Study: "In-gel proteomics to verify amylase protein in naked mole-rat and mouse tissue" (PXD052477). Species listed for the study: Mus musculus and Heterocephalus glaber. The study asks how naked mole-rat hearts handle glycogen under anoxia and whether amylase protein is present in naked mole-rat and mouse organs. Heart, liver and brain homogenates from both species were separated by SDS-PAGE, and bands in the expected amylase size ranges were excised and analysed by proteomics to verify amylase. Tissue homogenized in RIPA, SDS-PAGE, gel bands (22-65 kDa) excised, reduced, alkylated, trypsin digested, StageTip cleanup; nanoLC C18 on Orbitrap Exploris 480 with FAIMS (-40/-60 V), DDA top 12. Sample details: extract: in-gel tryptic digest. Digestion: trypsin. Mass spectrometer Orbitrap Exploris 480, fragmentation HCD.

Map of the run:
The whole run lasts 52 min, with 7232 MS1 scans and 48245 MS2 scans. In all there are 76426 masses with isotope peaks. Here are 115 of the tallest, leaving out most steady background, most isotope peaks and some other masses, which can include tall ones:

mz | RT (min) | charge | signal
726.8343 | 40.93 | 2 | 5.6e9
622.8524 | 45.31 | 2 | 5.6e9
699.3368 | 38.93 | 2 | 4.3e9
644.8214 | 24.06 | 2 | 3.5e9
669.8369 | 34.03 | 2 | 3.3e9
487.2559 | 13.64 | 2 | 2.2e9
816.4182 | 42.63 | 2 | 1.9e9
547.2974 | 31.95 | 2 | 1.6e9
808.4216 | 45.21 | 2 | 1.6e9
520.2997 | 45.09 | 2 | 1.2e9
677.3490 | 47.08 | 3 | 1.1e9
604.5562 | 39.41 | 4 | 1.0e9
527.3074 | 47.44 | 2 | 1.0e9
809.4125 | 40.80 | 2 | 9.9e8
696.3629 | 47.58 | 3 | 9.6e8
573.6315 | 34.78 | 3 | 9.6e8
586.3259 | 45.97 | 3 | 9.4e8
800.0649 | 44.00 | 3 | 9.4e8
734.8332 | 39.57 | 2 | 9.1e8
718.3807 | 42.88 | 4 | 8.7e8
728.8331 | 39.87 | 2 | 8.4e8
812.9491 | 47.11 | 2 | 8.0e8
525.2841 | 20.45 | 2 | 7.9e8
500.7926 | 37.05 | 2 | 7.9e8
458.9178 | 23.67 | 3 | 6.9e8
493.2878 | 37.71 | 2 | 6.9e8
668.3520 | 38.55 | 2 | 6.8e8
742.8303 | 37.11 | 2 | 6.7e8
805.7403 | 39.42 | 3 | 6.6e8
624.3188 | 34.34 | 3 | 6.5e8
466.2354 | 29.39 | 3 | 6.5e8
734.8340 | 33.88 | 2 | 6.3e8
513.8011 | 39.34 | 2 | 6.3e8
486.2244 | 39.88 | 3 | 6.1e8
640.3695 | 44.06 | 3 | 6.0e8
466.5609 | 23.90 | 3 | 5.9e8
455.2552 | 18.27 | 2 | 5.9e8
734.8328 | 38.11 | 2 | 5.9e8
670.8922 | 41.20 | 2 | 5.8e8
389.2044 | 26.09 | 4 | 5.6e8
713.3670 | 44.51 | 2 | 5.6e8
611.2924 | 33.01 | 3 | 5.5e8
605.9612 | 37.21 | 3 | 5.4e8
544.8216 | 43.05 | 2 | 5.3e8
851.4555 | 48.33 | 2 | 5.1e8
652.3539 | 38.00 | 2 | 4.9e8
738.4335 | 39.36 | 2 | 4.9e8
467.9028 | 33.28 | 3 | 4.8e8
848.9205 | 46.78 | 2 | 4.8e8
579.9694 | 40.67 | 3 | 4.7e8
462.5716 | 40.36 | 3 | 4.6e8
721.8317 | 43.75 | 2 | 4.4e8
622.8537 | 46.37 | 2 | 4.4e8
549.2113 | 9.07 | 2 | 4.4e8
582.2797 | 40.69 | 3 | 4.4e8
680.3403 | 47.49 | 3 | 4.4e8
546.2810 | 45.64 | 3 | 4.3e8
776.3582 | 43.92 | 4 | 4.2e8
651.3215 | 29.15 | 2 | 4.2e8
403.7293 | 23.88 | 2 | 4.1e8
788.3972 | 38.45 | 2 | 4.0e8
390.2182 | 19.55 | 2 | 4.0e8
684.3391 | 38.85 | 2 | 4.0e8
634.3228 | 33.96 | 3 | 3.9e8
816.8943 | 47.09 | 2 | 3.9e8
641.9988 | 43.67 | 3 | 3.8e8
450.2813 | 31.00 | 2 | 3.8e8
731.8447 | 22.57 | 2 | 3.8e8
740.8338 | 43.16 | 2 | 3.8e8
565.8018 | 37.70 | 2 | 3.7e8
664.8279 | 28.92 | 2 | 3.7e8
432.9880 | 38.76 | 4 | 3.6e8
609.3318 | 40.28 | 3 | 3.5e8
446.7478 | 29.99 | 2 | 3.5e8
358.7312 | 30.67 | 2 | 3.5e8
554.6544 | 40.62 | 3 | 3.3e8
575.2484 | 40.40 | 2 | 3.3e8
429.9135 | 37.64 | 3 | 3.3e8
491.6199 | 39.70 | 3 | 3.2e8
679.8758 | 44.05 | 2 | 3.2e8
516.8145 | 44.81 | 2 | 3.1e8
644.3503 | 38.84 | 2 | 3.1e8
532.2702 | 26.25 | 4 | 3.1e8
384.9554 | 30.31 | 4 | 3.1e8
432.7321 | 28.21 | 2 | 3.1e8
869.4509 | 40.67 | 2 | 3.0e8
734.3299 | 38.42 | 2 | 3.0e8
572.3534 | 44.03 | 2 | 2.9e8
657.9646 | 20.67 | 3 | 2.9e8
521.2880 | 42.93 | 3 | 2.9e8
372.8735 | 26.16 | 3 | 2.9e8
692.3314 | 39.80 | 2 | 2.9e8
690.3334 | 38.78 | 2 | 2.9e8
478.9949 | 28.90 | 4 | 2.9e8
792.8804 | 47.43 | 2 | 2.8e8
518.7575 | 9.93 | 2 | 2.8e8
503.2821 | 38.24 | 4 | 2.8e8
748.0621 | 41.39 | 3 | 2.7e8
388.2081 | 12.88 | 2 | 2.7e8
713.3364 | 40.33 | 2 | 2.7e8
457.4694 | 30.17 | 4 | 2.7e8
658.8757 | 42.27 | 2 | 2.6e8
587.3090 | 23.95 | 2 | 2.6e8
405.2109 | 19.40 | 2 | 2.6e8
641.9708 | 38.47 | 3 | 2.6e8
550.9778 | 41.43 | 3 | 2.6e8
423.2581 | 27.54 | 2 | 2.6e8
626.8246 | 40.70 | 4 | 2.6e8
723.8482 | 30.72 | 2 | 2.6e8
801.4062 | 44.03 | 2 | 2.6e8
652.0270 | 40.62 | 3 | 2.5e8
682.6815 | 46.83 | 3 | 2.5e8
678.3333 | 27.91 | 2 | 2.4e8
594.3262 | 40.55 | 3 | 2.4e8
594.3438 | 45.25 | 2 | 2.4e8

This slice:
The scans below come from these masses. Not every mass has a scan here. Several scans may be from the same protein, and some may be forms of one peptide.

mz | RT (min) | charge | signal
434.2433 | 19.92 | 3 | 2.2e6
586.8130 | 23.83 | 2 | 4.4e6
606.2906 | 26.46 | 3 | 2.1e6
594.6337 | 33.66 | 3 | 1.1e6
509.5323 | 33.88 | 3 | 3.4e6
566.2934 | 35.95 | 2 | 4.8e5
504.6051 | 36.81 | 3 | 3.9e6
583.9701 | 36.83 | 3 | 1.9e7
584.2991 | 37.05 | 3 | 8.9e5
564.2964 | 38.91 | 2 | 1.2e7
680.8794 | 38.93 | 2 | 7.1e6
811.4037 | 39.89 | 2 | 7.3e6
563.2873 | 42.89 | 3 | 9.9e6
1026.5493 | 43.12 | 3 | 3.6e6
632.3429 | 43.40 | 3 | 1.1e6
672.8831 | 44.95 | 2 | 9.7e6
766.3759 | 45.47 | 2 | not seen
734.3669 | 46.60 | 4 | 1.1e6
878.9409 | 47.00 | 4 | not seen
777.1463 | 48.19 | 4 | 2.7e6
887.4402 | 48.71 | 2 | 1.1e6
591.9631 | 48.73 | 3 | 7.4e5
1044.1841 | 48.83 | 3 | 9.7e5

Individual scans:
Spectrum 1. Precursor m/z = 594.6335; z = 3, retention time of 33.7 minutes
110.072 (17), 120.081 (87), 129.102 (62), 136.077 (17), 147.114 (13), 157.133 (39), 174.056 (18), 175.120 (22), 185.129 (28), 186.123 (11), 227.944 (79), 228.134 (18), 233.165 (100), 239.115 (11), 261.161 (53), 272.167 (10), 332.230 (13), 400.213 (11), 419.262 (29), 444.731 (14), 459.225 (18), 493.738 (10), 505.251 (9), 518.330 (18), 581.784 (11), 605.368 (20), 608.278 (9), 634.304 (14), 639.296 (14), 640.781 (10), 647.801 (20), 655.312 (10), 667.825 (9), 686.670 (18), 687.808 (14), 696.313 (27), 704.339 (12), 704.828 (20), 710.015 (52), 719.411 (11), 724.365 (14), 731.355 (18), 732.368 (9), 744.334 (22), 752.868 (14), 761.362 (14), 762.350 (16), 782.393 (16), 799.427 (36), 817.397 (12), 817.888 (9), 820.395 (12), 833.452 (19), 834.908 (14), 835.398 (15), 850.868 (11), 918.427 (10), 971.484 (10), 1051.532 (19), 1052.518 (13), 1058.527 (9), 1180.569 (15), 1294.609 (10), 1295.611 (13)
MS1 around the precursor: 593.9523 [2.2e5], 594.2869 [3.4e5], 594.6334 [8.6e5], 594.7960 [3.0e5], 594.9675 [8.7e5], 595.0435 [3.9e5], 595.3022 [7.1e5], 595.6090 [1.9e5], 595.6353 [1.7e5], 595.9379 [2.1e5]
Ion assignments: 233.165 [a2]; 120.081 [F immonium]; 129.102 [y1-H2O]; 261.161 [b2]; 419.262 [y4]; 696.313 [y12-NH3++]; 704.828 [y12++]; 647.801 [y11++]; 605.368 [y6]; 1051.532 [y9]; 833.452 [y8]; 518.330 [y5]; 228.134 [int. IN]; 1180.569 [y10]; 639.296 [y11-NH3++]; 834.908 [y14++]; 761.362 [y13++]; 752.868 [y13-NH3++]; 147.114 [y1]; 332.230 [y3]; 1295.611 [y11 13C]; 186.123 [int. GK]; 719.411 [y7]; 581.784 [y10-H2O++]; 1294.609 [y11]
Peptide: IFINNEW[Dioxidation]NNSVSGKK (90%)

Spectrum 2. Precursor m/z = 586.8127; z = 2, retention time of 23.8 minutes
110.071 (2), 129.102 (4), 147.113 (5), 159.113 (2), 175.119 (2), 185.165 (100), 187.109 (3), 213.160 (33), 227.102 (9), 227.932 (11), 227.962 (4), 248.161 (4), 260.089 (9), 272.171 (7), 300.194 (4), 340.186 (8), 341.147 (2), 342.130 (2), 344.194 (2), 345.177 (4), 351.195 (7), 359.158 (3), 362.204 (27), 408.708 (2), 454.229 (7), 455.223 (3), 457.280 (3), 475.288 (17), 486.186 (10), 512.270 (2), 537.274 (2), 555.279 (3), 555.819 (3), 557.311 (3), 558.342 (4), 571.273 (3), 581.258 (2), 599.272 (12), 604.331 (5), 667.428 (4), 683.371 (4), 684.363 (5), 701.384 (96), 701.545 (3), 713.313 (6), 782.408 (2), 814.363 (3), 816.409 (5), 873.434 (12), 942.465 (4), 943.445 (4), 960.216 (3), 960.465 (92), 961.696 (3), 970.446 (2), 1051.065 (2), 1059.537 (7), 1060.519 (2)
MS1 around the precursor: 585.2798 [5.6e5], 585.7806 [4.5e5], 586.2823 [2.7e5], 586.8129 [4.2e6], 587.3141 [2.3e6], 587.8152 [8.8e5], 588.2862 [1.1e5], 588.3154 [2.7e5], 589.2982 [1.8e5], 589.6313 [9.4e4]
Ion assignments: 185.165 [a2]; 701.384 [y6]; 960.465 [y9]; 213.160 [b2]; 362.204 [y3]; 475.288 [y4]; 873.434 [y8]; 260.089 [int. SGD]; 227.102 [int. PE]; 340.186 [int. PEI]; 1059.537 [y10]; 351.195 [y6++]; 454.229 [b5-H2O]; 684.363 [y6-NH3]; 147.113 [y1]; 816.409 [y7]; 604.331 [y5]; 345.177 [y3-NH3]; 300.194 [b3]; 683.371 [y6-H2O]; 943.445 [y9-NH3]; 129.102 [y1-H2O]; 248.161 [y2]; 555.279 [int. PEINT]; 187.109 [int. VS]; 359.158 [int. VSGD]; 457.280 [y4-H2O]; 342.130 [int. DPE]; 344.194 [y3-H2O]; 159.113 [int. VS-CO]; 408.708 [y7++]
Peptide: LVSGDPEINTK (99%)

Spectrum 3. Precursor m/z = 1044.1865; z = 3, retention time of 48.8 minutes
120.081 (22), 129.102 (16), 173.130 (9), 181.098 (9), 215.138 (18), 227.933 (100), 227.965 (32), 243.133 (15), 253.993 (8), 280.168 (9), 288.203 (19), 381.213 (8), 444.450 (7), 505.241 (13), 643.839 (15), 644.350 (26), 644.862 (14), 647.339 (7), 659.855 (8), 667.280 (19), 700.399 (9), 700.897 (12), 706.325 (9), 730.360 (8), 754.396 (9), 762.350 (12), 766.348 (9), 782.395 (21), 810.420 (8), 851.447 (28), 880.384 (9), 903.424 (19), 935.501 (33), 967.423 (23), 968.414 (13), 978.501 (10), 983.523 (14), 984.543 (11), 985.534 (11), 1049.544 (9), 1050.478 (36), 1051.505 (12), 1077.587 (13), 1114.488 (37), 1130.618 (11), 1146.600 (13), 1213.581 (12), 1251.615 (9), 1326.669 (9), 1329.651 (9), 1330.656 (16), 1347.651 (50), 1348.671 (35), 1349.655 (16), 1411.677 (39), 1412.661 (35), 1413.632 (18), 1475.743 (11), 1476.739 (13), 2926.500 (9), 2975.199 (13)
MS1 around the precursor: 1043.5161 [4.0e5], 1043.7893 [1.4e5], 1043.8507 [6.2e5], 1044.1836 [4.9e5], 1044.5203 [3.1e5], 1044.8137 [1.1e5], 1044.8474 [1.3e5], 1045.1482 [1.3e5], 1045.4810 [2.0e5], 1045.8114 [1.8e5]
Ion assignments: 1411.677 [y12]; 1114.488 [y9]; 967.423 [y8]; 120.081 [F immonium]; 667.280 [y5]; 903.424 [y8-CH4SO]; 215.138 [a2]; 1330.656 [b25-H2O++]; 1349.655 [y24-H2O++]; 243.133 [b2]; 1476.739 [b14]; 1213.581 [y10]; 880.384 [y7]; 1329.651 [b13]; 766.348 [y6]; 706.325 [y12++]; 730.360 [b14-NH3++]; 810.420 [b8]
Peptide: LELGGGPWGNKGYFIQPTVFSNVTDEM[Oxidation]R isolated at M+2 (90%)

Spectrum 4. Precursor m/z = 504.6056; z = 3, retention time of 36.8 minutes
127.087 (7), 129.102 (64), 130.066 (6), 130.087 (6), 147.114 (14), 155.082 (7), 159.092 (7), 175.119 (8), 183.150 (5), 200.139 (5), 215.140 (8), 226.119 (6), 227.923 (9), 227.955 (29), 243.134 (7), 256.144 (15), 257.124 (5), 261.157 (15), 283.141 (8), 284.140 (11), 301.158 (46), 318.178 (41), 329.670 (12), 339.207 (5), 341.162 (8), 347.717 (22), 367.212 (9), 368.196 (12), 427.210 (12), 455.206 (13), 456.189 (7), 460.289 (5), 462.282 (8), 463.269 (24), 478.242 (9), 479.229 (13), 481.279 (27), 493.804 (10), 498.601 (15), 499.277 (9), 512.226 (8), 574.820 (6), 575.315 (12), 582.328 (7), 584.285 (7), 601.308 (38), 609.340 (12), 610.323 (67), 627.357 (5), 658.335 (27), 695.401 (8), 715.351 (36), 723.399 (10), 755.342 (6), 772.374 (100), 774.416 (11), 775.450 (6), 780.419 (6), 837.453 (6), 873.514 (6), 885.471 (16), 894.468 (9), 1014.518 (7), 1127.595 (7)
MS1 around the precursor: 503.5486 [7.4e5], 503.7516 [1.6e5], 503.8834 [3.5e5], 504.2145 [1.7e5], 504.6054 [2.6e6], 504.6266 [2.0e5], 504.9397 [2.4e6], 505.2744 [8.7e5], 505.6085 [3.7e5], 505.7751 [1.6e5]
Ion assignments: 772.374 [y8]; 610.323 [b6-NH3]; 129.102 [y1-H2O]; 301.158 [y5++]; 318.178 [y3]; 601.308 [y5]; 715.351 [y7]; 658.335 [y6]; 481.279 [b5-NH3]; 885.471 [y9]; 498.601 [precursor-H2O+++]; 256.144 [int. PW-CO]; 261.157 [y2]; 147.114 [y1]; 455.206 [int. PWGN]; 368.196 [b4-NH3]; 609.340 [b6-H2O]; 329.670 [y6++]; 284.140 [int. PW]; 723.399 [b7-NH3]; 894.468 [b10-NH3]; 367.212 [b4-H2O]; 341.162 [int. GPW]; 215.140 [int. LE-CO]; 1014.518 [y10]; 155.082 [int. GP]; 127.087 [int. GP-CO]; 1127.595 [y11]; 584.285 [y5-NH3]; 159.092 [W immonium]; 243.134 [int. LE]; 755.342 [y8-NH3]; 130.087 [y1-NH3]; 837.453 [b9-NH3]; 780.419 [b8-NH3]; 627.357 [b6]; 257.124 [b3]; 200.139 [int. AK]
Peptide: QGAKLELGGGPWGNK (99%)

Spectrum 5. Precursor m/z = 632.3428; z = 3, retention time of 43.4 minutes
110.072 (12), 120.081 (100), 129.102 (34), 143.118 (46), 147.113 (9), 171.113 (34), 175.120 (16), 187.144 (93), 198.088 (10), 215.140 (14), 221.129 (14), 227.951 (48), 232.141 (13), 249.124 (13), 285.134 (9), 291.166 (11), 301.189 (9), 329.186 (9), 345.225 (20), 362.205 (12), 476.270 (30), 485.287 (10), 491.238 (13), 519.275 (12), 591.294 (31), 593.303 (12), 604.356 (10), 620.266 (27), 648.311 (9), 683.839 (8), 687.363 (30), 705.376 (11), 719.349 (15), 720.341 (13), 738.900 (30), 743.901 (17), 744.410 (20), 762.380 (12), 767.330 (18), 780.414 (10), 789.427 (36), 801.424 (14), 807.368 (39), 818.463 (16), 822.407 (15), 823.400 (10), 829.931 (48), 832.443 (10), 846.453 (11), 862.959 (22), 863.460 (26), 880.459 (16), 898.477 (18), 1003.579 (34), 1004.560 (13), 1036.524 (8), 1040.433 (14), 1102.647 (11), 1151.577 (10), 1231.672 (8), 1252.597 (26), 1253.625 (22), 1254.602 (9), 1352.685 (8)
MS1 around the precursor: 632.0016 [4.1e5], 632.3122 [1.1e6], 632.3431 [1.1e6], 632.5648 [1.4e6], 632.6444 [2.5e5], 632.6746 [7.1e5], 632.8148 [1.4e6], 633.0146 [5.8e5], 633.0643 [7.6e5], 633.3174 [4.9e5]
Ion assignments: 120.081 [F immonium]; 143.118 [a2]; 789.427 [y16++]; 171.113 [b2]; 1003.579 [y10]; 129.102 [y1-H2O]; 738.900 [y15++]; 687.363 [y7-H2O]; 863.460 [y17++ 13C]; 862.959 [y17++]; 898.477 [y18++]; 818.463 [y8]; 362.205 [y4]; 291.166 [y3]; 1102.647 [y11]; 705.376 [y7]; 846.453 [b17++]; 780.414 [y16-H2O++]; 147.113 [y1]
Peptide: VAFTGSTEVGKIITEASGK (99%)

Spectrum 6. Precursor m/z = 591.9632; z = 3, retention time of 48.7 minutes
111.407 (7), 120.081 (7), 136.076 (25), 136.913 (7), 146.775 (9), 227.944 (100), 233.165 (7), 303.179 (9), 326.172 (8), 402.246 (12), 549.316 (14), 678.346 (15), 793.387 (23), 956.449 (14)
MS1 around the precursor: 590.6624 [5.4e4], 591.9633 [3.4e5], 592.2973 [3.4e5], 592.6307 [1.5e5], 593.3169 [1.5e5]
Ion assignments: 136.076 [Y immonium]; 793.387 [y6]; 956.449 [y7]; 549.316 [y4]; 402.246 [y3]; 303.179 [y2]; 233.165 [a2]; 120.081 [F immonium]
Peptide: LFVEESIYDEFVQR (90%)

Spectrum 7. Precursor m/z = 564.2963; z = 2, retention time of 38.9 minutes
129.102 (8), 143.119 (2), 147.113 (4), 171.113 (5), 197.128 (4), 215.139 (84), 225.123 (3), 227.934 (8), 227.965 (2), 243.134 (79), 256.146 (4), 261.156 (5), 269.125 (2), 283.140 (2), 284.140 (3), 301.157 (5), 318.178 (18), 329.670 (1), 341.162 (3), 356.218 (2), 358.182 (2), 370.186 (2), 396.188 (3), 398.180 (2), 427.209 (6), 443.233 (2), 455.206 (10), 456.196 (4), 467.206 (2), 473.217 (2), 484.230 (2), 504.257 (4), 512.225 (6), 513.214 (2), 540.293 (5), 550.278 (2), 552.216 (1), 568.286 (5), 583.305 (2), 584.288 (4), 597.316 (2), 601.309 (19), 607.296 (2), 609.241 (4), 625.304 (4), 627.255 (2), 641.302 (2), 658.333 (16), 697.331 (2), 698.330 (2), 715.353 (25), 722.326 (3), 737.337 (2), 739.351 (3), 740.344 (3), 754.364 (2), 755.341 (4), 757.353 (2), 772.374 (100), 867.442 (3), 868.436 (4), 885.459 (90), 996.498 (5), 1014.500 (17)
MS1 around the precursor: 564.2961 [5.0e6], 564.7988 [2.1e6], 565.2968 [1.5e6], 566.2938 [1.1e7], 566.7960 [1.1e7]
Compared with scan 4, this peptide measures about 384.22 Da lighter. Recurring here: that scan's y5, y5++, y6, y6++, y7, y8, y9 and y10. Shifted by that mass: that scan's b6 to 243.134 (b2 here).
Ion assignments: 772.374 [y8]; 885.459 [y9]; 215.139 [a2]; 243.134 [b2]; 715.353 [y7]; 601.309 [y5]; 318.178 [y3]; 1014.500 [y10]; 658.333 [y6]; 455.206 [int. PWGN]; 129.102 [y1-H2O]; 301.157 [y5++]; 996.498 [y10-H2O]; 261.156 [y2]; 171.113 [int. LG]; 147.113 [y1]; 584.288 [y5-NH3]; 755.341 [y8-NH3]; 868.436 [y9-NH3]; 504.257 [y4]; 256.146 [int. PW-CO]; 284.140 [int. PW]; 341.162 [int. GPW]; 225.123 [b2-H2O]; 867.442 [b9]; 698.330 [y7-NH3]; 443.233 [y9++]; 356.218 [b3]; 398.180 [int. GGPW]; 641.302 [y6-NH3]; 143.119 [int. LG-CO]; 358.182 [y7++]; 269.125 [int. GGGP]; 329.670 [y6++]
Peptide: LELGGGPWGNK (99%)

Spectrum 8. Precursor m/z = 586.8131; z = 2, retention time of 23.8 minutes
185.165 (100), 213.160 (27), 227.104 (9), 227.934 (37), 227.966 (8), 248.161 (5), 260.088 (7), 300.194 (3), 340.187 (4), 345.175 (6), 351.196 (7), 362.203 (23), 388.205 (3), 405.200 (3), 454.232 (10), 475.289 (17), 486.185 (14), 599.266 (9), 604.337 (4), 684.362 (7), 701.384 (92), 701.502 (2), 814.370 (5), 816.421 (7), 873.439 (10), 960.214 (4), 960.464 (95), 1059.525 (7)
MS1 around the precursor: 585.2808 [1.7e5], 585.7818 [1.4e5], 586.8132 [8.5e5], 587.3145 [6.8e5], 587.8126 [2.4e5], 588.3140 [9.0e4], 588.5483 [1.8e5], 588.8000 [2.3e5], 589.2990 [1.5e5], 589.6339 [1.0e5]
The same precursor as scan 2 and at about the same time. The peaks in common include scan 2's y4, y5, y6, y6++, y7, y8, y9 and y10.
Ion assignments: 185.165 [a2]; 960.464 [y9]; 701.384 [y6]; 213.160 [b2]; 362.203 [y3]; 475.289 [y4]; 454.232 [b5-H2O]; 873.439 [y8]; 227.104 [int. PE]; 684.362 [y6-NH3]; 260.088 [int. SGD]; 351.196 [y6++]; 816.421 [y7]; 1059.525 [y10]; 345.175 [y3-NH3]; 248.161 [y2]; 604.337 [y5]; 340.187 [int. PEI]; 300.194 [b3]
Peptide: LVSGDPEINTK (99%)

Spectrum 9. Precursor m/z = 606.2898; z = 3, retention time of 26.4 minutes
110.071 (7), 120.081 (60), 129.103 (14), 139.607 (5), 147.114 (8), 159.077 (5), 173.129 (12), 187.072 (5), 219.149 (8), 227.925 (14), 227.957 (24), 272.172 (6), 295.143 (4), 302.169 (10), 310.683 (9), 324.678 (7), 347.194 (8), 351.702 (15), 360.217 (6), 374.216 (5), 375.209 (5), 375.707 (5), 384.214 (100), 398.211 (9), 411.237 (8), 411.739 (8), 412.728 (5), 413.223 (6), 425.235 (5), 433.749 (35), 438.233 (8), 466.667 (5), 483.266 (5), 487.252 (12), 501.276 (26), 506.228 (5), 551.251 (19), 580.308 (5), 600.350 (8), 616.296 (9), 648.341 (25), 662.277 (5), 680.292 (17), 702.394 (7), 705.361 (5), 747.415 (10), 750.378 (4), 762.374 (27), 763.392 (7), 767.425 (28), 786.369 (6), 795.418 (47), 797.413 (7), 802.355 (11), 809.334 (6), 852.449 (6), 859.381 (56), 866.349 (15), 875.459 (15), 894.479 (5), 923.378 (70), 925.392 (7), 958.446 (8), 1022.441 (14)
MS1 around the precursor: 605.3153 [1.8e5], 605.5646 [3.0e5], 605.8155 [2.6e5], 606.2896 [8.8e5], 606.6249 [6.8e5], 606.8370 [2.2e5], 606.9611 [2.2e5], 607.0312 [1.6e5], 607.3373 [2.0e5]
Ion assignments: 923.378 [y9]; 120.081 [F immonium]; 859.381 [y9-CH4SO]; 795.418 [b6]; 767.425 [a6]; 501.276 [b4]; 648.341 [b5]; 551.251 [y5]; 680.292 [y6]; 866.349 [y8]; 1022.441 [y10]; 129.103 [y1-H2O]; 487.252 [y5-CH4SO]; 802.355 [y8-CH4SO]; 616.296 [y6-CH4SO]; 398.211 [b6++]; 958.446 [y10-CH4SO]; 347.194 [y3]; 147.114 [y1]; 324.678 [b5++]; 809.334 [y7]; 894.479 [b7]; 483.266 [b4-H2O]; 662.277 [y6-H2O]
Peptide: RKTDFFVGGEEGM[Oxidation]AEK (99%)

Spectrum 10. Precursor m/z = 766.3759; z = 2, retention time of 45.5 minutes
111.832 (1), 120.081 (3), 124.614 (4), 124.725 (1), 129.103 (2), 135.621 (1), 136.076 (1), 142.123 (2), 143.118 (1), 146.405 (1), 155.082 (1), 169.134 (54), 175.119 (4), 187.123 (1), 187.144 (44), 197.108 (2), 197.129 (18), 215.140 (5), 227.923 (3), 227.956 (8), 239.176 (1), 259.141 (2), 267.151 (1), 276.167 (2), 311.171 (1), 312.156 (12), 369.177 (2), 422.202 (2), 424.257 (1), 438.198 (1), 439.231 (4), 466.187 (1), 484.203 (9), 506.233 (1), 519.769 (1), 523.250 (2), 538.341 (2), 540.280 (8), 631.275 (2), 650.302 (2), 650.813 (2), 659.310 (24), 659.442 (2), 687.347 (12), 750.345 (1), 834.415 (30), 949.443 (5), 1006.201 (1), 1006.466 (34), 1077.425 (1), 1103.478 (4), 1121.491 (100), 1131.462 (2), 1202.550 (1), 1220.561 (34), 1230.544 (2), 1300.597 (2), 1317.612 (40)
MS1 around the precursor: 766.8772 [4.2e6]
Ion assignments: 1121.491 [y9]; 187.144 [a2]; 1317.612 [y11]; 1220.561 [y10]; 1006.466 [y8]; 834.415 [y6]; 659.310 [y11++]; 197.129 [b2-H2O]; 687.347 [y5]; 312.156 [int. PVD]; 484.203 [int. PVDGD]; 540.280 [y4]; 949.443 [y7]; 215.140 [b2]; 439.231 [y3]; 1103.478 [y9-H2O]; 175.119 [y1]; 120.081 [F immonium]; 650.302 [y11-H2O++]; 631.275 [int. PVDGDF]; 369.177 [int. PVDG]; 276.167 [y2]; 1300.597 [y11-NH3]; 422.202 [y3-NH3]; 523.250 [y4-NH3]; 259.141 [y2-NH3]; 136.076 [Y immonium]; 1202.550 [y10-H2O]
Peptide: TIPVDGDFFTYTR (99%)

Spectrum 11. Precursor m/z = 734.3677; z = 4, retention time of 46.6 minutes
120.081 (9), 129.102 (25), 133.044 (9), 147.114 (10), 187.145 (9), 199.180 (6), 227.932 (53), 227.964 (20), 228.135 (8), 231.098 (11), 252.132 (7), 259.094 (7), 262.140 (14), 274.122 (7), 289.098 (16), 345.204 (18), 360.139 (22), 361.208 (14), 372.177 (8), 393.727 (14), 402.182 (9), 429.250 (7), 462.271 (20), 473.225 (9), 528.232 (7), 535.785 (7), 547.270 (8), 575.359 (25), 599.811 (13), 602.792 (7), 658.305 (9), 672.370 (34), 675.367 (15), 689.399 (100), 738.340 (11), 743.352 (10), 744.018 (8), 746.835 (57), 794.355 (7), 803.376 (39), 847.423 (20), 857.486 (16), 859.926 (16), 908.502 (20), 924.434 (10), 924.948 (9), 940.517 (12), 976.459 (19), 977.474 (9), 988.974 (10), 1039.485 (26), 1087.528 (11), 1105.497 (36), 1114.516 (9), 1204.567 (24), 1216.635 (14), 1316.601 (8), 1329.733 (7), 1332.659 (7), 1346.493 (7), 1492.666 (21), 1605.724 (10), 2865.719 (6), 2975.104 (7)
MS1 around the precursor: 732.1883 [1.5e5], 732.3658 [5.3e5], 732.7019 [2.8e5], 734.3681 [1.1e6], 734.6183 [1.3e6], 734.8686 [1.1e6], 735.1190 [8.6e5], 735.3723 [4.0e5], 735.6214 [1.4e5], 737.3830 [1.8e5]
Ion assignments: 689.399 [b6]; 746.835 [y13++]; 803.376 [y14++]; 1105.497 [y10]; 672.370 [b6-NH3]; 1039.485 [y18++]; 129.102 [y1-H2O]; 575.359 [b5]; 1204.567 [y11]; 360.139 [int. TEE]; 1492.666 [y13]; 847.423 [y8]; 462.271 [b4]; 976.459 [y9]; 345.204 [b6++]; 289.098 [int. C[Carbamidomethyl]Q]; 859.926 [y15++]; 857.486 [b8]; 675.367 [y6]; 1216.635 [b11]; 361.208 [y3]; 262.140 [y2]; 393.727 [b7++]; 599.811 [b11-H2O++]; 940.517 [b9-H2O]; 231.098 [int. TE]; 988.974 [y17++]; 924.434 [y16++]; 147.114 [y1]; 1605.724 [y14]; 120.081 [F immonium]; 1114.516 [y20-H2O++]; 402.182 [int. IC[Carbamidomethyl]Q]; 473.225 [int. TEEI]; 658.305 [y12-NH3++]; 133.044 [C(cam) immonium]; 228.135 [int. IN]; 372.177 [int. EEI]; 547.270 [y5]; 259.094 [int. EE]; 602.792 [y11++]; 528.232 [int. PATEE]; 535.785 [b10-NH3++]; 429.250 [b8++]; 274.122 [int. IC[Carbamidomethyl]]; 794.355 [y14-H2O++]
Peptide: KFSVINPATEEIIC[Carbamidomethyl]QVEEGDKADVDK (99%)

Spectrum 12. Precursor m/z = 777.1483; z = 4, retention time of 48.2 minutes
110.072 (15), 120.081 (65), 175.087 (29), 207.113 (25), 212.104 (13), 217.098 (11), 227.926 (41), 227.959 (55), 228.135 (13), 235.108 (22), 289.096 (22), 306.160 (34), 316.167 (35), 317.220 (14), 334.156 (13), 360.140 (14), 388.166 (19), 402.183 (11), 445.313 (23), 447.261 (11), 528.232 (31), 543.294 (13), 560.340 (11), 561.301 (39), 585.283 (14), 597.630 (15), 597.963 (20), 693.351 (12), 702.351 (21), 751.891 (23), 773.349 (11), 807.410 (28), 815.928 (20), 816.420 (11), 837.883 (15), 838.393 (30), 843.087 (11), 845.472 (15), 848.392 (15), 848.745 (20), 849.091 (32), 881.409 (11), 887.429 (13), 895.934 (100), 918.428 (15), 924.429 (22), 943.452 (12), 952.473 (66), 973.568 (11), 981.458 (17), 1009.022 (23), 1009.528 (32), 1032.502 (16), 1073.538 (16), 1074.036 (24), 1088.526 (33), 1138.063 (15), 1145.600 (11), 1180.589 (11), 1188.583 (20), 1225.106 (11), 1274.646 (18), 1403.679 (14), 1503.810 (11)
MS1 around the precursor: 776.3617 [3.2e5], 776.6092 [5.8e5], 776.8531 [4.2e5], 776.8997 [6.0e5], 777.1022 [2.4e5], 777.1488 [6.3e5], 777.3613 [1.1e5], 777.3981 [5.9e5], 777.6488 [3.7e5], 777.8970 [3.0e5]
Ion assignments: 895.934 [y16++]; 952.473 [y17++]; 120.081 [F immonium]; 561.301 [b5]; 316.167 [b3-H2O]; 1088.526 [b10]; 1009.528 [y18++ 13C]; 528.232 [int. PATEE]; 807.410 [y15-NH3++]; 207.113 [a2]; 1074.036 [y19++ 13C]; 1009.022 [y18++]; 751.891 [y14++]; 445.313 [y4]; 289.096 [int. C[Carbamidomethyl]Q]; 235.108 [b2]; 702.351 [y13++]; 1188.583 [y21++]; 848.745 [y23+++]; 815.928 [y15++]; 597.963 [y16+++ 13C]; 388.166 [int. C[Carbamidomethyl]QV]; 1274.646 [y12]; 1073.538 [y19++]; 845.472 [y8]; 597.630 [y16+++]; 1138.063 [y20++]; 317.220 [y3]; 1403.679 [y13]; 360.140 [int. TEE]; 887.429 [y16-NH3++]; 543.294 [b5-H2O]; 212.104 [int. NP]; 228.135 [int. IN]; 943.452 [y17-H2O++]; 693.351 [y13-H2O++]; 217.098 [b2-H2O]; 560.340 [y5]; 402.183 [int. IC[Carbamidomethyl]Q]; 973.568 [y9]; 1145.600 [y11]; 816.420 [y22+++]; 447.261 [b4]
Peptide: FSVINPATEEIIC[Carbamidomethyl]QVEEGDKADVDKAVK isolated at M+1 (90%)

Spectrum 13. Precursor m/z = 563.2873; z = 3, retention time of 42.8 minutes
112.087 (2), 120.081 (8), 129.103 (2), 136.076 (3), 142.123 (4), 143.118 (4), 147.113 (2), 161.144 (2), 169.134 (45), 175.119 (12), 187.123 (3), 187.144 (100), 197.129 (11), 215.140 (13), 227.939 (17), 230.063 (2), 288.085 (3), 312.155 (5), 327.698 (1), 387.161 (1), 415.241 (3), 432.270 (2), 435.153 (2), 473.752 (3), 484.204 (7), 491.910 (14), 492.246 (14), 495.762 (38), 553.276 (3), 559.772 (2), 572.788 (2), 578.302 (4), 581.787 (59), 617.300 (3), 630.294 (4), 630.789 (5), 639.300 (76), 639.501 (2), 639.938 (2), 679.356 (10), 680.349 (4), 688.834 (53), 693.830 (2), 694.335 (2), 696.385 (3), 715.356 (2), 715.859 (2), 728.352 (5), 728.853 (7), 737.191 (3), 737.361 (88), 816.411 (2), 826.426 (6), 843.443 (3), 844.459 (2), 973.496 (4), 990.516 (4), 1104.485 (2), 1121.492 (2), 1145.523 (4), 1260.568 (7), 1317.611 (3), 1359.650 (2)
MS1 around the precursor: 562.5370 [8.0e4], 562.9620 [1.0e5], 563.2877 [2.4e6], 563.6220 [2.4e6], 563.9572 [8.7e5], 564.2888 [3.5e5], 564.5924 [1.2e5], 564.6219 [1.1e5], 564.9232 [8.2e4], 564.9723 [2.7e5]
Relative to scan 10, this peptide measures about 156.10 Da heavier. Shared peaks include scan 10's b2 and y1. Shifted by that mass, divided by the ion's charge: that scan's y2 to 432.270 (y3 here), y4 to 696.385 (y5 here), y5 to 843.443 (y6 here), y6 to 990.516 (y7 here), y11++ to 737.361 (y12++ here).
Ion assignments: 187.144 [a2]; 737.361 [y12++]; 639.300 [y10++]; 581.787 [y9++]; 688.834 [y11++]; 495.762 [y7++]; 492.246 [y12+++ 13C]; 491.910 [y12+++]; 215.140 [b2]; 175.119 [y1]; 197.129 [b2-H2O]; 679.356 [y5-NH3]; 120.081 [F immonium]; 484.204 [int. PVDGD]; 728.853 [y12-NH3++]; 1260.568 [y10-NH3]; 826.426 [y6-NH3]; 630.789 [y10-NH3++]; 312.155 [int. PVD]; 728.352 [y12-H2O++]; 973.496 [y7-NH3]; 578.302 [y4-NH3]; 990.516 [y7]; 630.294 [y10-H2O++]; 415.241 [y3-NH3]; 136.076 [Y immonium]; 843.443 [y6]; 696.385 [y5]; 553.276 [y8++]; 288.085 [int. DGD]; 432.270 [y3]; 435.153 [int. DGDF]; 112.087 [R-NH3 immonium]
Peptide: TIPVDGDFFTYTRR (99%)

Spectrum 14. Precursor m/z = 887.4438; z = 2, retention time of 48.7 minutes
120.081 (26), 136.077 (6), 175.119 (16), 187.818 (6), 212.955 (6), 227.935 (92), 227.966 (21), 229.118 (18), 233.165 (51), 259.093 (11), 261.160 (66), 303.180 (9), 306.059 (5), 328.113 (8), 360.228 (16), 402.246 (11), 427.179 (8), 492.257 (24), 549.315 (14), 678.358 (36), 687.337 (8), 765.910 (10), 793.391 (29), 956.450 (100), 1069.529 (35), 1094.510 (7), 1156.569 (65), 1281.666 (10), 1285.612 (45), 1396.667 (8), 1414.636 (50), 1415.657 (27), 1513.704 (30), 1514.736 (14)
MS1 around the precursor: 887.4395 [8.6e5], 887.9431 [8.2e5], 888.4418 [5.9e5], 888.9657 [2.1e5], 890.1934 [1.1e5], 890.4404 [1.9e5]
Same neutral mass as scan 6, at another charge and at about the same time. Shared peaks include that scan's y2, y3, y4, y6 and y7.
Ion assignments: 956.450 [y7]; 261.160 [b2]; 1156.569 [y9]; 233.165 [a2]; 1414.636 [y11]; 1285.612 [y10]; 678.358 [y5]; 1069.529 [y8]; 1513.704 [y12]; 793.391 [y6]; 120.081 [F immonium]; 229.118 [int. VE]; 360.228 [b3]; 175.119 [y1]; 549.315 [y4]; 259.093 [int. EE]; 402.246 [y3]; 303.180 [y2]; 687.337 [b6-H2O]; 136.077 [Y immonium]
Peptide: LFVEESIYDEFVQR (99%)

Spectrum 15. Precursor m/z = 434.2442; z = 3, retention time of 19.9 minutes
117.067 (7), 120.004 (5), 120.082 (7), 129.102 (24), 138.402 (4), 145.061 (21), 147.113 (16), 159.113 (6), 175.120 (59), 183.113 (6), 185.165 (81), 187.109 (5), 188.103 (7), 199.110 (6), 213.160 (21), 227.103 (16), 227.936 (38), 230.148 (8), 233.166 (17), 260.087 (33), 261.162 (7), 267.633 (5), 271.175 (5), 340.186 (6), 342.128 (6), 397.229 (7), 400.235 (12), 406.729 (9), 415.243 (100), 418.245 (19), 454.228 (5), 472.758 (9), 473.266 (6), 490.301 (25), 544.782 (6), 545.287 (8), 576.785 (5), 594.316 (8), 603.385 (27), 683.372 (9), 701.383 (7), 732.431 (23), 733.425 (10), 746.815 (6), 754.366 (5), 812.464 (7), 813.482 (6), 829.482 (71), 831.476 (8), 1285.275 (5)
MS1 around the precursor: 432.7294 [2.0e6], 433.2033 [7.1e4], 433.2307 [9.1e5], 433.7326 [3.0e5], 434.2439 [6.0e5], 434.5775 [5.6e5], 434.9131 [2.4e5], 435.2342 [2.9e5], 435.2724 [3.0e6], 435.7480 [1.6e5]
Compared with scan 8, this peptide measures about 128.10 Da heavier. Shared peaks include scan 8's b2. Shifted by that mass, divided by the ion's charge: that scan's y3 to 490.301 (y4 here), y4 to 603.385 (y5 here), y5 to 732.431 (y6 here), y6 to 829.482 (y7 here), y6++ to 415.243 (y7++ here).
Ion assignments: 415.243 [y7++]; 185.165 [a2]; 829.482 [y7]; 260.087 [int. SGD]; 603.385 [y5]; 490.301 [y4]; 129.102 [y1-H2O]; 732.431 [y6]; 213.160 [b2]; 145.061 [int. SG]; 227.103 [int. PE]; 147.113 [y1]; 406.729 [y7-NH3++]; 683.372 [int. PEINTK]; 472.758 [y8++]; 545.287 [y10++ 13C]; 594.316 [y11++]; 117.067 [int. SG-CO]; 340.186 [int. PEI]; 342.128 [int. DPE]; 544.782 [y10++]; 159.113 [int. VS-CO]; 199.110 [int. PE-CO]; 454.228 [b5-H2O]; 187.109 [int. VS]
Peptide: LVSGDPEINTKK (99%)

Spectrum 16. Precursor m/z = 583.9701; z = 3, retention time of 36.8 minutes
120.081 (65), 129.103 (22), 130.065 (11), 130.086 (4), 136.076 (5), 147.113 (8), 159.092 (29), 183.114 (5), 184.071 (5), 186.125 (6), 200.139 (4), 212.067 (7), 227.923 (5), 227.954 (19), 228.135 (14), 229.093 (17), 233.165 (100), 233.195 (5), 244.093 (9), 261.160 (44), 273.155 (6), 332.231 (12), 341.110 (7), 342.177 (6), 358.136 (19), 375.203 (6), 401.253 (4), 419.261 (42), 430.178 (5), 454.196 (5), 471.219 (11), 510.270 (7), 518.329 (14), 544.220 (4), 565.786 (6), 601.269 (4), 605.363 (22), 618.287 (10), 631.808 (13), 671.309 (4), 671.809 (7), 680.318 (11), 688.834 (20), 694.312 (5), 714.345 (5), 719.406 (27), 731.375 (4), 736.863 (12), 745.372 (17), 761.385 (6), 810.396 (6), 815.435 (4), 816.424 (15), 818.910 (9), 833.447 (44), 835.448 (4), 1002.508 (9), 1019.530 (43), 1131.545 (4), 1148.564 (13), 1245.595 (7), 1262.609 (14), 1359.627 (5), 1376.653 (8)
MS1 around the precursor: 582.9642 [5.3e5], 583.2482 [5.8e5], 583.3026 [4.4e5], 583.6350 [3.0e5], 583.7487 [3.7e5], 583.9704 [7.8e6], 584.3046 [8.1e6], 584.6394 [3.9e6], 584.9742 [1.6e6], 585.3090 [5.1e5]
Compared with scan 1, this peptide measures about 31.99 Da lighter. The peaks in common include that scan's b2, y1, y3, y4, y5, y6, y7 and y8. Moved by the same mass, divided by the ion's charge: scan 1's y9 to 1019.530, y10 to 1148.564, y11 to 1262.609, y11++ to 631.808, y12++ to 688.834.
Ion assignments: 233.165 [a2]; 120.081 [F immonium]; 261.160 [b2]; 833.447 [y8]; 1019.530 [y9]; 419.261 [y4]; 159.092 [W immonium]; 719.406 [y7]; 605.363 [y6]; 129.103 [y1-H2O]; 688.834 [y12++]; 358.136 [int. NNE]; 229.093 [int. NN]; 745.372 [y13++]; 816.424 [y8-NH3]; 518.329 [y5]; 228.135 [int. IN]; 1262.609 [y11]; 1148.564 [y10]; 631.808 [y11++]; 332.231 [y3]; 736.863 [y13-NH3++]; 680.318 [y12-NH3++]; 471.219 [int. INNE]; 1002.508 [y9-NH3]; 818.910 [y14++]; 244.093 [int. NE]; 147.113 [y1]; 1376.653 [y12]; 1245.595 [y11-NH3]; 510.270 [y9++]; 186.125 [int. GK]; 273.155 [int. SGK]; 810.396 [y14-NH3++]; 565.786 [y10-H2O++]; 375.203 [int. FIN]; 342.177 [int. INN]; 1359.627 [y12-NH3]; 714.345 [b6-NH3]; 1131.545 [y10-NH3]; 130.086 [y1-NH3]; 815.435 [y8-H2O]; 401.253 [y4-H2O]; 200.139 [int. IN-CO]; 731.375 [b6]
Peptide: IFINNEWNNSVSGKK (99%)

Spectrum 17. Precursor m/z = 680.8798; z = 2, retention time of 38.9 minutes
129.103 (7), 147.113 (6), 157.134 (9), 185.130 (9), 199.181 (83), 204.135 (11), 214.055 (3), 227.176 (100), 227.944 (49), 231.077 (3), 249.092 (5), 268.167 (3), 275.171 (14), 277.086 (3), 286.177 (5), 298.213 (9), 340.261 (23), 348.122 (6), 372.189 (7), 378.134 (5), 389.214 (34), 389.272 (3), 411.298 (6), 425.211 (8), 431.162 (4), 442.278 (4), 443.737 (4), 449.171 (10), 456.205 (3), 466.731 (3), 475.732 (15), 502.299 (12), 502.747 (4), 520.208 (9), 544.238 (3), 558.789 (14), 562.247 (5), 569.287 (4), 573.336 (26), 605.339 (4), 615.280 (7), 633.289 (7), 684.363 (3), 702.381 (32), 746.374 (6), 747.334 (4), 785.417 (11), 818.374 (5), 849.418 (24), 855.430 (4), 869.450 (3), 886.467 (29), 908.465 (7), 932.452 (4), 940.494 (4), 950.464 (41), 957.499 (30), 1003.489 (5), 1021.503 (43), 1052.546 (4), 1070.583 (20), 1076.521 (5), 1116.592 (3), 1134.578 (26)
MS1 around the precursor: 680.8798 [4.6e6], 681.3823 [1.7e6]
Ion assignments: 227.176 [b2]; 199.181 [a2]; 1021.503 [y10]; 950.464 [y9]; 389.214 [y4]; 702.381 [y7]; 957.499 [y10-CH4SO]; 886.467 [y9-CH4SO]; 573.336 [y6]; 1134.578 [y11]; 849.418 [y8]; 340.261 [b3]; 1070.583 [y11-CH4SO]; 475.732 [y9++]; 558.789 [y11-H2O++]; 275.171 [y3]; 502.299 [y5]; 785.417 [y8-CH4SO]; 204.135 [y2]; 449.171 [int. ATM[Oxidation]E]; 185.130 [int. LA]; 157.134 [int. LA-CO]; 298.213 [int. LLA]; 425.211 [y8++]; 129.103 [y1-H2O]; 372.189 [y4-NH3]; 348.122 [int. M[Oxidation]EA]; 147.113 [y1]; 411.298 [b4]; 249.092 [int. TM[Oxidation]]; 1003.489 [y10-H2O]; 286.177 [int. LAT]; 378.134 [int. TM[Oxidation]E]; 932.452 [y9-H2O]; 443.737 [y9-CH4SO++]; 466.731 [y9-H2O++]; 277.086 [int. M[Oxidation]E]; 268.167 [int. LAT-H2O]; 684.363 [y7-H2O]
Peptide: LLLATM[Oxidation]EAINAGK (99%)

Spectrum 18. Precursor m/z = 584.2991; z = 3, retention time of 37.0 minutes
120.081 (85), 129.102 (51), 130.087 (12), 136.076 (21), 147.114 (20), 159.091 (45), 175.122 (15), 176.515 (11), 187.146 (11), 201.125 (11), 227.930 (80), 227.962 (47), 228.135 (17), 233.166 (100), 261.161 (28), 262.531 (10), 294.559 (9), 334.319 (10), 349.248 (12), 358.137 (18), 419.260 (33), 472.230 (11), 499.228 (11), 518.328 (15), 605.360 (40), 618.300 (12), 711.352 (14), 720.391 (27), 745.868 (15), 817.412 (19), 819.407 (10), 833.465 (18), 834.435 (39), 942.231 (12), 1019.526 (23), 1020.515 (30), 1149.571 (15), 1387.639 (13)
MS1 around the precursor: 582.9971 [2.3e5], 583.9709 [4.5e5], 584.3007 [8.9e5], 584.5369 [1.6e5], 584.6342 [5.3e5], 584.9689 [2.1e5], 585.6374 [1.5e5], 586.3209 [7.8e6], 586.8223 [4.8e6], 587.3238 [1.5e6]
Against scan 16, this peptide measures about 0.99 Da heavier. Shared peaks include that scan's b2, y1, y4, y5 and y6. Shifted by that mass, divided by the ion's charge: that scan's y7 to 720.391, y8 to 834.435, y9 to 1020.515, y13++ to 745.868, y14++ to 819.407.
Ion assignments: 233.166 [a2]; 120.081 [F immonium]; 129.102 [y1-H2O]; 159.091 [W immonium]; 605.360 [y6]; 834.435 [y8]; 419.260 [y4]; 1020.515 [y9]; 261.161 [b2]; 720.391 [y7]; 147.114 [y1]; 817.412 [y8-NH3]; 358.137 [int. NNE]; 228.135 [int. IN]; 518.328 [y5]; 745.868 [y13++]; 130.087 [y1-NH3]; 819.407 [y14++]
Peptide: IFINNEWNN[Deamidated]SVSGKK (98%)

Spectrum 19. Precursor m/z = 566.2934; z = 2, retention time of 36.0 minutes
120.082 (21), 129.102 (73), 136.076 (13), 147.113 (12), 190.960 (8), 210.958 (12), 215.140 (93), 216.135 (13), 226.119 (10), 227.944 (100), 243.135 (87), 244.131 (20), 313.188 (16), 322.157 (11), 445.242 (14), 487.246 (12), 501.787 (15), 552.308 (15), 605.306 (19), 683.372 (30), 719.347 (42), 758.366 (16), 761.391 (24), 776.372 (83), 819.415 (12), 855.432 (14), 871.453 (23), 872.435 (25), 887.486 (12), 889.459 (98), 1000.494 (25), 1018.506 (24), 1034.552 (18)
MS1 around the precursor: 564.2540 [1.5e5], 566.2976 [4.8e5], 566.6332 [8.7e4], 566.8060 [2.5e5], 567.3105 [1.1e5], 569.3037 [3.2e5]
Against scan 7, this peptide measures about 3.99 Da heavier. Recurring here: that scan's b2 and y1. Shifted by that mass: that scan's y5 to 605.306, y7 to 719.347, y8 to 776.372, y9 to 889.459, y10 to 1018.506.
Ion assignments: 889.459 [y9]; 215.140 [a2]; 243.135 [b2]; 776.372 [y8]; 129.102 [y1-H2O]; 719.347 [y7]; 1000.494 [y10-H2O]; 872.435 [y9-NH3]; 1018.506 [y10]; 244.131 [y2-NH3]; 605.306 [y5]; 147.113 [y1]
Peptide: LELGGGPW[Trp->Kynurenin]GNK (85%)

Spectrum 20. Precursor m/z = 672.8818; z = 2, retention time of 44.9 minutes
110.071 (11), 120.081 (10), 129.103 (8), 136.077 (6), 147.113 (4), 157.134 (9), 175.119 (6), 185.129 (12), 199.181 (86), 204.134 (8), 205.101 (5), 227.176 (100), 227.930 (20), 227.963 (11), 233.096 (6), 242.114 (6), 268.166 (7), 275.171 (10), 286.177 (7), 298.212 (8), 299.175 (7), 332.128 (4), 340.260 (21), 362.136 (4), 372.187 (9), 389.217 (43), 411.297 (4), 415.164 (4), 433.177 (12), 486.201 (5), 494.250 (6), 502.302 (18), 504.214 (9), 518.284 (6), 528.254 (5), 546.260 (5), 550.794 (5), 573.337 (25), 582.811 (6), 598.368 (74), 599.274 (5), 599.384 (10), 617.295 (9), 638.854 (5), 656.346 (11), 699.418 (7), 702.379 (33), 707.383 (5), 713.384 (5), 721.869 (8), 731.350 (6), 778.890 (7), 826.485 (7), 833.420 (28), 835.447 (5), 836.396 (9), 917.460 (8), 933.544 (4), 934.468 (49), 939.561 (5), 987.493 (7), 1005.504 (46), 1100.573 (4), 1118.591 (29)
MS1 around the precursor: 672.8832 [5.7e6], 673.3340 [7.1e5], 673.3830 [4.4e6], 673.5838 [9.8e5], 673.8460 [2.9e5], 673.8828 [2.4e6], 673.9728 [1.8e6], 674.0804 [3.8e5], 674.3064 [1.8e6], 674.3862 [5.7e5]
Compared with scan 17, this peptide measures about 16.00 Da lighter. Recurring here: that scan's b4, y1, y2, y3, y4, y5, y6 and y7. Shifted by that mass: that scan's y8 to 833.420, y9 to 934.468, y10 to 1005.504, y11 to 1118.591.
Ion assignments: 227.176 [b2]; 199.181 [a2]; 934.468 [y9]; 1005.504 [y10]; 389.217 [y4]; 702.379 [y7]; 1118.591 [y11]; 833.420 [y8]; 573.337 [y6]; 340.260 [b3]; 502.302 [y5]; 185.129 [int. LA]; 433.177 [int. ATME]; 275.171 [y3]; 157.134 [int. LA-CO]; 372.187 [y4-NH3]; 204.134 [y2]; 298.212 [int. LLA]; 129.103 [y1-H2O]; 268.166 [int. LAT-H2O]; 987.493 [y10-H2O]; 286.177 [int. LAT]; 233.096 [int. TM]; 494.250 [y10-H2O++]; 205.101 [int. TM-CO]; 550.794 [y11-H2O++]; 332.128 [int. MEA]; 147.113 [y1]; 411.297 [b4]; 362.136 [int. TME]; 1100.573 [y11-H2O]
Peptide: LLLATMEAINAGK (99%)

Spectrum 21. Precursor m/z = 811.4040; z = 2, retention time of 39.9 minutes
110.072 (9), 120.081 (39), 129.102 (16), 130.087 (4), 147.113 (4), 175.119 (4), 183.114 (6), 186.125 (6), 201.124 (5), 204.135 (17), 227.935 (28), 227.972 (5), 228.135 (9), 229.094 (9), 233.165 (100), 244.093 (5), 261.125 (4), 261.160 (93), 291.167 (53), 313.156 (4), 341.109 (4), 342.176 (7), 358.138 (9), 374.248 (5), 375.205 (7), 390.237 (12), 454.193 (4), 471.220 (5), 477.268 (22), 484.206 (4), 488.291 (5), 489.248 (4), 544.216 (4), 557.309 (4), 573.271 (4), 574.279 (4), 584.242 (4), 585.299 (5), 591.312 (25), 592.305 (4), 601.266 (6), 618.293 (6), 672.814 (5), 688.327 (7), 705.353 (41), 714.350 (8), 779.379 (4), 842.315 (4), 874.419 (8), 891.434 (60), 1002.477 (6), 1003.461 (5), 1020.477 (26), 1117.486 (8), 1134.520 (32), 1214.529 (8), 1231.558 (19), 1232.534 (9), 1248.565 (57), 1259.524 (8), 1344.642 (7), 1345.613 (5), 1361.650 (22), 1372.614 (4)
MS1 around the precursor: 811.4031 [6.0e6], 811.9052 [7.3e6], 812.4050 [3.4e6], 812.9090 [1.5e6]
Against scan 16, this peptide measures about 128.10 Da lighter. Shared peaks include that scan's b2 and y1. Shifted by that mass: that scan's y3 to 204.135 (y2 here), y4 to 291.167 (y3 here), y5 to 390.237 (y4 here), y6 to 477.268 (y5 here), y7 to 591.312 (y6 here).
Ion assignments: 233.165 [a2]; 261.160 [b2]; 891.434 [y8]; 1248.565 [y11]; 291.167 [y3]; 705.353 [y7]; 120.081 [F immonium]; 1134.520 [y10]; 1020.477 [y9]; 591.312 [y6]; 1361.650 [y12]; 477.268 [y5]; 204.135 [y2]; 129.102 [y1-H2O]; 390.237 [y4]; 229.094 [int. NN]; 358.138 [int. NNE]; 228.135 [int. IN]; 714.350 [b6-NH3]; 1117.486 [y10-NH3]; 688.327 [y7-NH3]; 375.205 [int. FIN]; 342.176 [int. INN]; 186.125 [y2-H2O]; 471.220 [int. INNE]; 244.093 [int. NE]; 374.248 [b3]; 585.299 [b5-NH3]; 488.291 [b4]; 672.814 [y12-NH3++]; 147.113 [y1]; 130.087 [y1-NH3]; 574.279 [y6-NH3]; 489.248 [int. FINN]; 544.216 [int. NNEW]
Peptide: IFINNEWNNSVSGK (99%)

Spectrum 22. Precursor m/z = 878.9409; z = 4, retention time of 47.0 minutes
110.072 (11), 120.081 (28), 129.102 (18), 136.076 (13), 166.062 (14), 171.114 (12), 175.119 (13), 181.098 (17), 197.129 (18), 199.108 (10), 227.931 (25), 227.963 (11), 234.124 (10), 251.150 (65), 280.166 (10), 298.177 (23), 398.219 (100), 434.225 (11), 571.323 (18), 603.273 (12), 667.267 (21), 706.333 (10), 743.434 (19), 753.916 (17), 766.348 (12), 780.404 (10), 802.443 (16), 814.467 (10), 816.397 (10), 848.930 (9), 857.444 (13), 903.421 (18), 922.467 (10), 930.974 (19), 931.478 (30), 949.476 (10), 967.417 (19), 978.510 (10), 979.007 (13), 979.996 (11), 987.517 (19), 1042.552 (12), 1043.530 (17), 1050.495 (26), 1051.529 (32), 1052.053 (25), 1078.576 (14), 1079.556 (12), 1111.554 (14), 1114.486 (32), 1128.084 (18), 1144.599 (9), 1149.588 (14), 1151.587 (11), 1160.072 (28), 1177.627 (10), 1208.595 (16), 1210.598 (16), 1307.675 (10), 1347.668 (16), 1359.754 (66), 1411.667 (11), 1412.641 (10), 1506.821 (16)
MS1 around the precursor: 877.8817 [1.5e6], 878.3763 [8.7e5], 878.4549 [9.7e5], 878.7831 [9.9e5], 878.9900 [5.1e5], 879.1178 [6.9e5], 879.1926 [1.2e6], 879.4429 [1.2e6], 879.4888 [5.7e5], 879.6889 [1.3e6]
Ion assignments: 1051.529 [b20++]; 1114.486 [y9]; 931.478 [b18++ 13C]; 1160.072 [y20++]; 120.081 [F immonium]; 1050.495 [y9-CH4SO]; 298.177 [int. PTV]; 667.267 [y5]; 967.417 [y8]; 987.517 [b19++]; 930.974 [b18++]; 903.421 [y8-CH4SO]; 1043.530 [y28+++]; 1347.668 [b14-H2O]; 175.119 [y1]; 979.007 [b19-NH3++]; 857.444 [b17++]; 136.076 [Y immonium]; 1042.552 [b20-H2O++]; 603.273 [y5-CH4SO]; 766.348 [y6]; 1411.667 [y12]; 280.166 [int. PTV-H2O]; 978.510 [b19-H2O++]; 922.467 [b18-NH3++]; 706.333 [y12++]; 949.476 [b27+++]; 848.930 [b17-NH3++]
Peptide: QGAKLELGGGPWGNKGYFIQPTVFSNVTDEM[Oxidation]R (90%)

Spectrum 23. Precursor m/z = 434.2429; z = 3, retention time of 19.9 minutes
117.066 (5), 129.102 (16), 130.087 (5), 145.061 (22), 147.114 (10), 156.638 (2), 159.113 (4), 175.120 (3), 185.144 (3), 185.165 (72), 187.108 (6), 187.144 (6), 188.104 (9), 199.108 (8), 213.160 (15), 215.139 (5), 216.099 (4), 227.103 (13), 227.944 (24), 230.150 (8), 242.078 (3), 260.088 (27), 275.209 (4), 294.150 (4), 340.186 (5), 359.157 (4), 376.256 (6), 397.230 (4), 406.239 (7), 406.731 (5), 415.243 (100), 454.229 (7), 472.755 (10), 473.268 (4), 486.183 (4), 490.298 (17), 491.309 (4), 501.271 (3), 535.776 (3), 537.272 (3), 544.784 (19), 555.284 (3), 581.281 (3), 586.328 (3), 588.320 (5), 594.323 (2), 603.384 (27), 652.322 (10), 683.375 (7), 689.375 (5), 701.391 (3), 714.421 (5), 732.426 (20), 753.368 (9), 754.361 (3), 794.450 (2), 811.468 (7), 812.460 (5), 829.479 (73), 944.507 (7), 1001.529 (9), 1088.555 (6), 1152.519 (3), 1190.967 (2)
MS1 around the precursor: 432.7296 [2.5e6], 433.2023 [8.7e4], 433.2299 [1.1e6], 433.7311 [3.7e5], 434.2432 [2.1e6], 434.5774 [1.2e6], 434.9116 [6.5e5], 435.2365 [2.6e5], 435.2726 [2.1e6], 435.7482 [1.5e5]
Same precursor as scan 15 and at about the same time. Recurring here: scan 15's y4, y5, y6, y7, y7++, y8++, y10++ and y11++.
Ion assignments: 415.243 [y7++]; 829.479 [y7]; 185.165 [a2]; 260.088 [int. SGD]; 603.384 [y5]; 145.061 [int. SG]; 732.426 [y6]; 544.784 [y10++]; 490.298 [y4]; 129.102 [y1-H2O]; 213.160 [b2]; 227.103 [int. PE]; 472.755 [y8++]; 147.114 [y1]; 1001.529 [y9]; 188.104 [int. NT-CO]; 230.150 [int. TK]; 199.108 [int. PE-CO]; 454.229 [b5-H2O]; 683.375 [int. PEINTK]; 406.239 [y7-H2O++]; 944.507 [y8]; 811.468 [y7-H2O]; 1088.555 [y10]; 376.256 [y3]; 187.108 [int. VS]; 714.421 [y6-H2O]; 406.731 [y7-NH3++]; 130.087 [y1-NH3]; 340.186 [int. PEI]; 117.066 [int. SG-CO]; 812.460 [y7-NH3]; 473.268 [y4-NH3]; 216.099 [int. NT]; 159.113 [int. VS-CO]; 359.157 [int. VSGD]; 275.209 [y2]; 501.271 [y9++]; 535.776 [y10-H2O++]; 242.078 [int. SGD-H2O]; 594.323 [y11++]
Peptide: LVSGDPEINTKK (99%)

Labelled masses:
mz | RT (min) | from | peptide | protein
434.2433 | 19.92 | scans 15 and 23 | LVSGDPEINTKK | Nudc
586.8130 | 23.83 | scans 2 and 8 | LVSGDPEINTK | Nudc
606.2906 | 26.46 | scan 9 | RKTDFFVGGEEGM[Oxidation]AEK | Nudc
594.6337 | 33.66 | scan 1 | IFINNEW[Dioxidation]NNSVSGKK | aldehyde dehydrogenase (NAD(+)) (G5BLW4)
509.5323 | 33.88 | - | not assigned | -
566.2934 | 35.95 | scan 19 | LELGGGPW[Trp->Kynurenin]GNK | aldehyde dehydrogenase (NAD(+)) (G5BLW4)
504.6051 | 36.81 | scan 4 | QGAKLELGGGPWGNK | aldehyde dehydrogenase (NAD(+)) (G5BLW4)
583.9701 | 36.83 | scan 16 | IFINNEWNNSVSGKK | aldehyde dehydrogenase (NAD(+)) (G5BLW4)
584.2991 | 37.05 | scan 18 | IFINNEWNN[Deamidated]SVSGKK | aldehyde dehydrogenase (NAD(+)) (G5BLW4)
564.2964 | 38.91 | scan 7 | LELGGGPWGNK | aldehyde dehydrogenase (NAD(+)) (G5BLW4)
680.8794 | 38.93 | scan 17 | LLLATM[Oxidation]EAINAGK | aldehyde dehydrogenase (NAD(+)) (G5BLW4)
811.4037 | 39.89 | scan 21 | IFINNEWNNSVSGK | aldehyde dehydrogenase (NAD(+)) (G5BLW4)
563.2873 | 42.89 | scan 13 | TIPVDGDFFTYTRR | aldehyde dehydrogenase (NAD(+)) (G5BLW4)
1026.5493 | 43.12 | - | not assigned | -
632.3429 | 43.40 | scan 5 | VAFTGSTEVGKIITEASGK | aldehyde dehydrogenase (NAD(+)) (G5BLW4)
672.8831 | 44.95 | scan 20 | LLLATMEAINAGK | aldehyde dehydrogenase (NAD(+)) (G5BLW4)
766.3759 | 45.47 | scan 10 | TIPVDGDFFTYTR | aldehyde dehydrogenase (NAD(+)) (G5BLW4)
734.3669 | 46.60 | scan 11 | KFSVINPATEEIIC[Carbamidomethyl]QVEEGDKADVDK | aldehyde dehydrogenase (NAD(+)) (G5BLW4)
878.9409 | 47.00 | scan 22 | QGAKLELGGGPWGNKGYFIQPTVFSNVTDEM[Oxidation]R | aldehyde dehydrogenase (NAD(+)) (G5BLW4)
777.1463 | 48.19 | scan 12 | FSVINPATEEIIC[Carbamidomethyl]QVEEGDKADVDKAVK isolated at M+1 | aldehyde dehydrogenase (NAD(+)) (G5BLW4)
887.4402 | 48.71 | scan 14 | LFVEESIYDEFVQR | aldehyde dehydrogenase (NAD(+)) (G5BLW4)
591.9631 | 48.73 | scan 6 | LFVEESIYDEFVQR | aldehyde dehydrogenase (NAD(+)) (G5BLW4)
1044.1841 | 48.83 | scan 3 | LELGGGPWGNKGYFIQPTVFSNVTDEM[Oxidation]R isolated at M+2 | aldehyde dehydrogenase (NAD(+)) (G5BLW4)

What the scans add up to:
- Scans 1, 3, 4, 5, 6, 7, 10, 11, 12, 13, 14, 16, 17, 18, 19, 20, 21 and 22: 13 peptides of aldehyde dehydrogenase (NAD(+)) (GW7_02633, G5BLW4, Heterocephalus glaber). These scans cover residues 2-44, 80-92, 123-136, 221-239, 288-301 and 343-374 of its 481 residues.
- Scans 2, 8, 9, 15 and 23: 3 peptides of Nuclear migration protein nudC (Nudc, A0AAX6TAB0, Heterocephalus glaber). These scans cover residues 44-59 and 264-275 of its 338 residues.